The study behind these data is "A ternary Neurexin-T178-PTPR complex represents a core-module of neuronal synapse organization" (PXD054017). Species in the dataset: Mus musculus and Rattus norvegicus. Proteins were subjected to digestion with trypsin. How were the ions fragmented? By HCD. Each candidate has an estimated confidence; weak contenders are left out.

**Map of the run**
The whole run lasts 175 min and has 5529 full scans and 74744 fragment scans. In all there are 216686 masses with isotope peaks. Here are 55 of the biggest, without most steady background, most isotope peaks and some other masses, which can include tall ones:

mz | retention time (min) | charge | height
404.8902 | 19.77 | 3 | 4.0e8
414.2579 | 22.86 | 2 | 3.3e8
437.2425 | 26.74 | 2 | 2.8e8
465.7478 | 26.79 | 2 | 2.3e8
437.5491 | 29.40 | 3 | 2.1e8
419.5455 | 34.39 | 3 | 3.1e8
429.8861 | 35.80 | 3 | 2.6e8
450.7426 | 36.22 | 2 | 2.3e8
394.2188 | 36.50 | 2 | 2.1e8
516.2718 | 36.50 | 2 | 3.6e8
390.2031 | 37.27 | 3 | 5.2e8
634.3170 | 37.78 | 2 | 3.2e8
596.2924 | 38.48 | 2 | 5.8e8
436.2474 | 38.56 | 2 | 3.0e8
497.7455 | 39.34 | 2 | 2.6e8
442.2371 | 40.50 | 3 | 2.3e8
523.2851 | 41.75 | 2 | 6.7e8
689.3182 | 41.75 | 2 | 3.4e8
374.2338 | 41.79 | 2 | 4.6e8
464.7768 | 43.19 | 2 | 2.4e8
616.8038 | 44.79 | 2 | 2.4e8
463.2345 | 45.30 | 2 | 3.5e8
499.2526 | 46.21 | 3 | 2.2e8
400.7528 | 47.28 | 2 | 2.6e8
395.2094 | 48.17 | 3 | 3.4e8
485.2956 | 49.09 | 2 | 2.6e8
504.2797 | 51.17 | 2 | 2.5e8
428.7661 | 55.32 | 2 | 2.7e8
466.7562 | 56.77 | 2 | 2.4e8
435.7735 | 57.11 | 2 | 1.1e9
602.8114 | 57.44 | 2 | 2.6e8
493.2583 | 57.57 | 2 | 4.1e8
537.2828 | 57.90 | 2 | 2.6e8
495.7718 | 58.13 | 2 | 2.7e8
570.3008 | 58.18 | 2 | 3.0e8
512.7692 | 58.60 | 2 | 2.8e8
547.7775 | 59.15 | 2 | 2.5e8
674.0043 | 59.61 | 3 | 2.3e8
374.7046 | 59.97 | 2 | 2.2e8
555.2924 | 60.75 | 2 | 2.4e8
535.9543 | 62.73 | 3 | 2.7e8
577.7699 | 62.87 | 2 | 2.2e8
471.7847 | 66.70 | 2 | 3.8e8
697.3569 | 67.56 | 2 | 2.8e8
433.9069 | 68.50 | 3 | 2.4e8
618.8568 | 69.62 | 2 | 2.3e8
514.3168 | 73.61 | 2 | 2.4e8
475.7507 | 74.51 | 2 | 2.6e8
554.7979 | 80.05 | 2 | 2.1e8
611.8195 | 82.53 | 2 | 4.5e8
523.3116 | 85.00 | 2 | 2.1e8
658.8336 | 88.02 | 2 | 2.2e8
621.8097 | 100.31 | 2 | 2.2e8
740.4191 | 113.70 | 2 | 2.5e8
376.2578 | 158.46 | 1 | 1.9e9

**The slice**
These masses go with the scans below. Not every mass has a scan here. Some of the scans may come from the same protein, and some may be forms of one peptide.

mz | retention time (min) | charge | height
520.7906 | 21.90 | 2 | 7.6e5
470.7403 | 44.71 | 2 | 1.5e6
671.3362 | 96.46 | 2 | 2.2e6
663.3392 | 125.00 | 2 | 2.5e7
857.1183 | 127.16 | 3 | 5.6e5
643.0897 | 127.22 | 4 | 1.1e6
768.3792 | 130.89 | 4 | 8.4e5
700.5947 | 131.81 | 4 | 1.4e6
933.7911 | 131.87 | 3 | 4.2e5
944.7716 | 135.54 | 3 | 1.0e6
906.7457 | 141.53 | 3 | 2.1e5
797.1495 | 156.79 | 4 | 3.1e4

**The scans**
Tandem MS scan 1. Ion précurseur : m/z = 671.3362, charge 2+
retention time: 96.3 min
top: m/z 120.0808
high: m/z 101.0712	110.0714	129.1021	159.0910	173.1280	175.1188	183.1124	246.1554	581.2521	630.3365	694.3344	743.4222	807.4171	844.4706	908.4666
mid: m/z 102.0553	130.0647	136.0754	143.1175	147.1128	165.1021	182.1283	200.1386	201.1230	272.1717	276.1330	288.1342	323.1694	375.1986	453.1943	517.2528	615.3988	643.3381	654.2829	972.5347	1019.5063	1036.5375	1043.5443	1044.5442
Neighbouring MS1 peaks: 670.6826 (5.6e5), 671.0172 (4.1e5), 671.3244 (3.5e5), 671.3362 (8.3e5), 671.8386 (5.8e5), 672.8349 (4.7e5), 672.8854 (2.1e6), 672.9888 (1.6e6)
Plausible peptides: {"ASFQTLIQMM[Oxidation]R": "95%"}
Protein: Inositol 1,4,5-trisphosphate-gated calcium channel ITPR1 (Itpr1, P11881)
Marked peaks: immonium Q 101.0712; immonium F 120.0808; y1 175.1188; int. FQ 276.1330; b3-H2O 288.1342; y3 453.1943; y4-CH4SO 517.2528; y4 581.2521; y5-CH4SO 630.3365; y5 694.3344; y6-CH4SO 743.4222; y6 807.4171; y7-CH4SO 844.4706; y7 908.4666; y8-CH4SO 972.5347; y8-NH3 1019.5063

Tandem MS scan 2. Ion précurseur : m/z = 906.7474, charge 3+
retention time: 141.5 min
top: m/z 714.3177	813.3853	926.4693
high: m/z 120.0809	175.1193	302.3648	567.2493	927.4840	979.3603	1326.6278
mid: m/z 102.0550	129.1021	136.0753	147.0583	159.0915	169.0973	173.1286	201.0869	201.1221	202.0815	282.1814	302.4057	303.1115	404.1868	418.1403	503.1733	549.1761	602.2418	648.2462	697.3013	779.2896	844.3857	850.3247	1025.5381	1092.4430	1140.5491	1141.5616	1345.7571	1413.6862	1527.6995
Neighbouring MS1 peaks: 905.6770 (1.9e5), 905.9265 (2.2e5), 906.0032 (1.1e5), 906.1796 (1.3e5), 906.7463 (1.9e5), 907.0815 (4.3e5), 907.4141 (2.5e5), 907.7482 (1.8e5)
Plausible peptides: {"C[Propionamide]QDMVMAELVNSGEDVLVFYNDR": "75%", "none of these": "25%"}
Protein: Inositol 1,4,5-trisphosphate-gated calcium channel ITPR1 (Itpr1, P11881), if the peptide is right
Marked peaks: immonium E 102.0550; immonium F 120.0809; immonium Y 136.0753; a1 147.0583; y1 175.1193; int. AE 201.0869; int. NS 202.0815; b2 303.1115; y3 404.1868; b3 418.1403; b4 549.1761; y4 567.2493; b5 648.2462; y5 714.3177; b6 779.2896; y6 813.3853; b7 850.3247; y7 926.4693; y7 isotope 927.4840; b8 979.3603; y8 1025.5381; b9 1092.4430; y11 1326.6278; y13 1527.6995

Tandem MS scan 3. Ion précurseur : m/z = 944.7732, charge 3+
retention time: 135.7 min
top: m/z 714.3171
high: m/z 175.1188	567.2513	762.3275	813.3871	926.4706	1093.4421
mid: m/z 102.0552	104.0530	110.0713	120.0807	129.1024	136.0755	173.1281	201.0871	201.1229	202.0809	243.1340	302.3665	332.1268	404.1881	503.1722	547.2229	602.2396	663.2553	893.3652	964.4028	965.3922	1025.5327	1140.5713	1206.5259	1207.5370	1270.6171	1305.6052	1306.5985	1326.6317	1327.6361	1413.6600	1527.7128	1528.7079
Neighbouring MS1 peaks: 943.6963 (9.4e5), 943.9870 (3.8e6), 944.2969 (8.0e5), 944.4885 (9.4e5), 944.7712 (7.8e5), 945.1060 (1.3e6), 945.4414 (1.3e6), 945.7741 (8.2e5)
Plausible peptides: {"KC[Carbamidomethyl]QDMVMAELVNSGEDVLVFYNDR": "99%"}
Protein: Inositol 1,4,5-trisphosphate-gated calcium channel ITPR1 (Itpr1, P11881)
Marked peaks: immonium E 102.0552; immonium M 104.0530; immonium F 120.0807; immonium Y 136.0755; y1 175.1188; int. AE 201.0871; int. NS 202.0809; int. EL 243.1340; b5 2+ 332.1268; y3 404.1881; b9 2+ 547.2229; y4 567.2513; b5 663.2553; y5 714.3171; b6 762.3275; y6 813.3871; b7 893.3652; y7 926.4706; b8 964.4028; b8 isotope 965.3922; y8 1025.5327; b9 1093.4421; y9 1140.5713; b10 1206.5259; b10 isotope 1207.5370; b11 1305.6052; y11 1326.6317; y11 isotope 1327.6361; y12 1413.6600; y13 1527.7128; y13 isotope 1528.7079

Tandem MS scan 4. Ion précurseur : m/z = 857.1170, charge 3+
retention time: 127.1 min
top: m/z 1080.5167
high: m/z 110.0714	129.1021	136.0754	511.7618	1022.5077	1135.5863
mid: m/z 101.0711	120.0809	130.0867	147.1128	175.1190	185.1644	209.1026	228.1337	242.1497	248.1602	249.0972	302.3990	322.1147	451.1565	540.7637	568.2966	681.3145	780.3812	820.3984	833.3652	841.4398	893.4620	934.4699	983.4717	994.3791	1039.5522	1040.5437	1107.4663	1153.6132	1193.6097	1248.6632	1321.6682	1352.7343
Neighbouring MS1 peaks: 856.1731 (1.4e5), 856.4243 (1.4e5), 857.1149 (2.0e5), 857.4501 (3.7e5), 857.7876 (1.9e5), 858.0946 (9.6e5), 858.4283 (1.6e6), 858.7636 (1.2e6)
Plausible peptides: {"NMGAHAVVLELLQIPYEKAEDTK": "99%"}
Protein: Inositol 1,4,5-trisphosphate-gated calcium channel ITPR1 (Itpr1, P11881)
Marked peaks: immonium Q 101.0711; immonium H 110.0714; y1-H2O 129.1021; y1-NH3 130.0867; immonium Y 136.0754; y1 147.1128; int. AH 209.1026; int. LQ 242.1497; y2 248.1602; b10 2+ 511.7618; y9 2+ 540.7637; b11 2+ 568.2966; b7 681.3145; b8 780.3812; y7 820.3984; b9 893.4620; y8 983.4717; b10 1022.5077; b19 2+ 1039.5522; y9 1080.5167; b11 1135.5863; y21-H2O 2+ 1153.6132; y10 1193.6097; b12 1248.6632; y11 1321.6682

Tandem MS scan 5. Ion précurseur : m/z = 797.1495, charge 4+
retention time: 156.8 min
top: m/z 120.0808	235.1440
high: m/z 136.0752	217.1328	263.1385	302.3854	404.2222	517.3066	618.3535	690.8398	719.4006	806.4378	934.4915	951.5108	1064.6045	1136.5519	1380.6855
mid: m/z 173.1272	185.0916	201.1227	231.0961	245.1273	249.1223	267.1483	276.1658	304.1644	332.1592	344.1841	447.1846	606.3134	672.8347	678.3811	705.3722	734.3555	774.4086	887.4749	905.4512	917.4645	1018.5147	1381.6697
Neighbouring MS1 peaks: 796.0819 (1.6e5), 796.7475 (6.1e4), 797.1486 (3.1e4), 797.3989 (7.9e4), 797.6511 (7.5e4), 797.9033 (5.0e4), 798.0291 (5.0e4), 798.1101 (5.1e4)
Plausible peptides: {"YVTEIVMSIVTTFFSSPFSDQSTTLQTR": "90%"}
Protein: Inositol 1,4,5-trisphosphate-gated calcium channel ITPR1 (Itpr1, P11881)
Marked peaks: immonium F 120.0808; immonium Y 136.0752; int. VT-CO 173.1272; int. SP 185.0916; int. VT 201.1227; int. TE 231.0961; a2 235.1440; b2-H2O 245.1273; int. TF 249.1223; b2 263.1385; y2 276.1658; int. MSI 332.1592; int. TEI 344.1841; y3 404.2222; int. PFSD 447.1846; y4 517.3066; b5 606.3134; y5 618.3535; y12 2+ 690.8398; b6 705.3722; y6 719.4006; y13 2+ 734.3555; y7 806.4378; b8-H2O 905.4512; y8-NH3 917.4645; y8 934.4915; b9-H2O 1018.5147; y10 1136.5519; y12 1380.6855; y12 isotope 1381.6697
Further peaks fit a co-eluting peptide: FGVIYYDINQIITTAVMTLSK, 3+, precursor 797.43. Ions: b3 304.1644; y6 678.3811; y9 951.5108; y10 1064.6045

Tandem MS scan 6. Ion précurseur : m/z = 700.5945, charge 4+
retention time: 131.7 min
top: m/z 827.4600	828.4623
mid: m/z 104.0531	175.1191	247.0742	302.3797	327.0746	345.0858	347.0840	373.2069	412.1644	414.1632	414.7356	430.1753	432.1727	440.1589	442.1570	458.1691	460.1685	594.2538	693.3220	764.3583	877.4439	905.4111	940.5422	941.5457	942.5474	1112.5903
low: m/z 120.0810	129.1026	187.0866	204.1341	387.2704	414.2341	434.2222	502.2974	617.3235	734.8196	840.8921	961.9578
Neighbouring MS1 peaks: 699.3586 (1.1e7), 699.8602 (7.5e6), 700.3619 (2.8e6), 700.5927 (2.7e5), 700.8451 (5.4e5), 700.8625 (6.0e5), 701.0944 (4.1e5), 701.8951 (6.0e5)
Plausible peptides: {"MDENSPLMYHIHLVELLAVC[Carbamidomethyl]TEGK": "90%"}
Protein: Inositol 1,4,5-trisphosphate-gated calcium channel ITPR1 (Itpr1, P11881)
Marked peaks: immonium M 104.0531; y1-H2O 129.1026; y2 204.1341; b2 247.0742; int. MYH 432.1727; y4 434.2222; y5 594.2538; y6 693.3220; b12 2+ 734.8196; y7 764.3583; b14 2+ 840.8921; y8 877.4439; b15 2+ 905.4111; b16 2+ 961.9578

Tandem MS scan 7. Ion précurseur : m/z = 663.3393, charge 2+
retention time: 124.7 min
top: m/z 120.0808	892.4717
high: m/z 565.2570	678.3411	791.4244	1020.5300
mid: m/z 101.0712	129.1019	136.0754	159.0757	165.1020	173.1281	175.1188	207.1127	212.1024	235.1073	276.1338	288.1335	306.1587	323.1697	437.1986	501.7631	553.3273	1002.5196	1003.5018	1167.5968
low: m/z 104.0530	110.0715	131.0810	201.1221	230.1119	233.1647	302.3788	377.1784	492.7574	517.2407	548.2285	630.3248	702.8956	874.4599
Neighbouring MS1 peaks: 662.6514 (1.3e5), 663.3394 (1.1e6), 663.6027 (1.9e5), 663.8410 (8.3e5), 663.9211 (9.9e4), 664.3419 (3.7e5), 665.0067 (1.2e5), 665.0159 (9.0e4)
Compared with scan 1, the neutral mass is about 15.99 Da lighter. The peaks in common include scan 1's y1. Moved by the same mass: scan 1's y3 to 437.1986, y4 to 565.2570, y5 to 678.3411, y6 to 791.4244, y7 to 892.4717.
Plausible peptides: {"ASFQTLIQMMR": "99%"}
Protein: Inositol 1,4,5-trisphosphate-gated calcium channel ITPR1 (Itpr1, P11881)
Marked peaks: immonium Q 101.0712; immonium M 104.0530; immonium F 120.0808; a2 131.0810; b2 159.0757; y1 175.1188; int. SF-CO 207.1127; int. QT-H2O 212.1024; int. QT 230.1119; int. SF 235.1073; int. FQ 276.1338; b3-H2O 288.1335; y2 306.1587; int. FQT 377.1784; y3 437.1986; y8-H2O 2+ 501.7631; b5-H2O 517.2407; y4-NH3 548.2285; y4 565.2570; b6-H2O 630.3248; y5 678.3411; y6 791.4244; y7-H2O 874.4599; y7 892.4717; y9 1167.5968

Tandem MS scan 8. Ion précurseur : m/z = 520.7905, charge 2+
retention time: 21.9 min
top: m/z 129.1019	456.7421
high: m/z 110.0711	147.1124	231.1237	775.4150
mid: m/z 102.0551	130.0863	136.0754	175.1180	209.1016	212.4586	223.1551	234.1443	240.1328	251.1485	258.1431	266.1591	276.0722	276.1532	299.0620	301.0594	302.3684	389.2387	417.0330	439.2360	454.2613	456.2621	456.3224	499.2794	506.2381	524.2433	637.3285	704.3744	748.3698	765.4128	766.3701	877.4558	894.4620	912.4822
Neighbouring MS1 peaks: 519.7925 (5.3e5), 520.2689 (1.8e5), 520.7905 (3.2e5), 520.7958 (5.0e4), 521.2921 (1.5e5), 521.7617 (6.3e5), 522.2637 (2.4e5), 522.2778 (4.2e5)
Plausible peptides: {"KHADSILEK": "99%"}
Protein: Inositol 1,4,5-trisphosphate-gated calcium channel ITPR1 (Itpr1, P11881)
Marked peaks: immonium E 102.0551; immonium H 110.0711; y1-H2O 129.1019; y1-NH3 130.0863; y1 147.1124; int. HA 209.1016; y2-H2O 258.1431; b2 266.1591; y2 276.1532; y3 389.2387; y8 2+ 456.7421; y6 704.3744; b7 765.4128; y7 775.4150; b8-NH3 877.4558; b8 894.4620; y8 912.4822

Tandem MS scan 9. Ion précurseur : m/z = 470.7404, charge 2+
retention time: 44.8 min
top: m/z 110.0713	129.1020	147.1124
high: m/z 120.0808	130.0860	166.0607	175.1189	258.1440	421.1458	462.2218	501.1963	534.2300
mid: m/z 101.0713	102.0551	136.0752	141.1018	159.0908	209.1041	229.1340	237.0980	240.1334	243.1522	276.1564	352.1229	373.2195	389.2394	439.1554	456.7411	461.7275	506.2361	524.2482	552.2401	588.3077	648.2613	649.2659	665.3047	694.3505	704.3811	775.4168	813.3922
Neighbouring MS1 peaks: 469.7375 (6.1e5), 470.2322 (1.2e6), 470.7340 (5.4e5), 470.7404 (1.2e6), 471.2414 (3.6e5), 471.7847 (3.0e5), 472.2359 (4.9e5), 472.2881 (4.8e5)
Relative to scan 8, the neutral mass is about 100.10 Da lighter. Recurring here: that scan's y1, y2, y3, y6 and y7. Shifted by that mass: that scan's b2 to 166.0607 (b1 here).
Plausible peptides: {"[Formyl]-HADSILEK": "90%"}
Protein: Inositol 1,4,5-trisphosphate-gated calcium channel ITPR1 (Itpr1, P11881)
Marked peaks: immonium E 102.0551; immonium H 110.0713; y1-H2O 129.1020; y1-NH3 130.0860; y1 147.1124; b1 166.0607; a2 209.1041; b2 237.0980; y4-NH3 2+ 243.1522; y2-H2O 258.1440; y2 276.1564; b3 352.1229; y3 389.2394; b4-H2O 421.1458; b4 439.1554; p-NH3 2+ 462.2218; a5 524.2482; b5-H2O 534.2300; b5 552.2401; y6 704.3811; y7 775.4168

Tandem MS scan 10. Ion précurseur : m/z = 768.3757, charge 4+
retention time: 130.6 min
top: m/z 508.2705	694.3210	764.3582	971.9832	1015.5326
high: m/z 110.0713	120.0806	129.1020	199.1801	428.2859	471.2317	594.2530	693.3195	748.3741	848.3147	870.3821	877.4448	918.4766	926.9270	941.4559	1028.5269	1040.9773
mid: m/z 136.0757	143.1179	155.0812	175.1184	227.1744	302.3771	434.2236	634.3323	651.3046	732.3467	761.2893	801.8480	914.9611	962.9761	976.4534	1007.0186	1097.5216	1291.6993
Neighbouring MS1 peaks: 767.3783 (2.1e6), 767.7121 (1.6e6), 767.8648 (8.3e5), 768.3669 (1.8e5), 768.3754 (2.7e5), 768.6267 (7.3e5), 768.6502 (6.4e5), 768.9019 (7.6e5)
Against scan 6, this peptide measures about 271.12 Da heavier. Shared peaks include scan 6's y4, y5, y6, y7 and y8. Shifted by that mass, divided by the ion's charge: scan 6's b12 2+ to 870.3821 (b14 2+ here), b14 2+ to 976.4534 (b16 2+ here), b15 2+ to 1040.9773 (b17 2+ here), b16 2+ to 1097.5216 (b18 2+ here).
Plausible peptides: {"DRMDENSPLMYHIHLVELLAVC[Carbamidomethyl]TEGK": "99%"}
Protein: Inositol 1,4,5-trisphosphate-gated calcium channel ITPR1 (Itpr1, P11881)
Marked peaks: immonium H 110.0713; y1-H2O 129.1020; immonium Y 136.0757; int. LL-CO 199.1801; int. LL 227.1744; y4 434.2236; y5 594.2530; b16 3+ 651.3046; y6 693.3195; b17 3+ 694.3210; b6 761.2893; y7 764.3582; b13 2+ 801.8480; b7 848.3147; b14 2+ 870.3821; y8 877.4448; b15 2+ 926.9270; b16 2+ 976.4534; y17 2+ 1007.0186; b17 2+ 1040.9773; b18 2+ 1097.5216

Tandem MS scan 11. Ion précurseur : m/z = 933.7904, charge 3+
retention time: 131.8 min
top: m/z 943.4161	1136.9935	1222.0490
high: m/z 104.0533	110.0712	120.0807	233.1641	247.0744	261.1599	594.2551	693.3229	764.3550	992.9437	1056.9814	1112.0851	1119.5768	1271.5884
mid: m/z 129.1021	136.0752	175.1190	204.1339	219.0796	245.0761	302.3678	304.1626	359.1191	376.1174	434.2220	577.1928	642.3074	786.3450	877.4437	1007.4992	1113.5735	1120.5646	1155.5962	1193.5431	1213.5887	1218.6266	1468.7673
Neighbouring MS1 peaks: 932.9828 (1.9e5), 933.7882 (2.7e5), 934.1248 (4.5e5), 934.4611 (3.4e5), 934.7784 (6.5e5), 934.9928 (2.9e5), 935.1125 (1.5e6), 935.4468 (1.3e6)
Same neutral mass as scan 6, at another charge and at about the same time. The peaks in common include scan 6's b2, y2, y4, y5, y6, y7 and y8.
Plausible peptides: {"MDENSPLMYHIHLVELLAVC[Carbamidomethyl]TEGK": "99%"}
Protein: Inositol 1,4,5-trisphosphate-gated calcium channel ITPR1 (Itpr1, P11881)
Marked peaks: immonium M 104.0533; immonium H 110.0712; y1-H2O 129.1021; immonium Y 136.0752; y2 204.1339; a2 219.0796; int. DE 245.0761; b2 247.0744; int. DEN 359.1191; b3 376.1174; y4 434.2220; b5 577.1928; y5 594.2551; int. PLMYH 642.3074; y6 693.3229; y7 764.3550; y8 877.4437; y19 2+ 1112.0851; y10 1119.5768; y10 isotope 1120.5646; y20 2+ 1155.5962; y11 1218.6266; y13 1468.7673

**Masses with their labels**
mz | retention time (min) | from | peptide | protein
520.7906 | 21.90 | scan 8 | KHADSILEK | Itpr1
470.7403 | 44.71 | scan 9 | [Formyl]-HADSILEK | Itpr1
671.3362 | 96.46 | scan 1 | ASFQTLIQMM[Oxidation]R | Itpr1
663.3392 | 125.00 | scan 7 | ASFQTLIQMMR | Itpr1
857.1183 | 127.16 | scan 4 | NMGAHAVVLELLQIPYEKAEDTK | Itpr1
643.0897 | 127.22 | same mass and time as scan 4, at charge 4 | NMGAHAVVLELLQIPYEKAEDTK | Itpr1
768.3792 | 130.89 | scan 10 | DRMDENSPLMYHIHLVELLAVC[Carbamidomethyl]TEGK | Itpr1
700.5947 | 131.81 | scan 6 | MDENSPLMYHIHLVELLAVC[Carbamidomethyl]TEGK | Itpr1
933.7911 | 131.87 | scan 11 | MDENSPLMYHIHLVELLAVC[Carbamidomethyl]TEGK | Itpr1
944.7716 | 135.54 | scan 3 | KC[Carbamidomethyl]QDMVMAELVNSGEDVLVFYNDR | Itpr1
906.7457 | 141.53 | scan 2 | C[Propionamide]QDMVMAELVNSGEDVLVFYNDR (uncertain) | Itpr1, if the peptide is right
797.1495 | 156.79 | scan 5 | YVTEIVMSIVTTFFSSPFSDQSTTLQTR | Itpr1

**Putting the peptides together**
- Scans 1, 3, 4, 5, 6, 7, 8, 9, 10 and 11: 8 peptides of Inositol 1,4,5-trisphosphate-gated calcium channel ITPR1 (Itpr1, P11881). These scans cover residues 1207-1229, 1325-1359, 1363-1388 and 1468-1504 of its 2749 residues. Scan 2 may belong here too.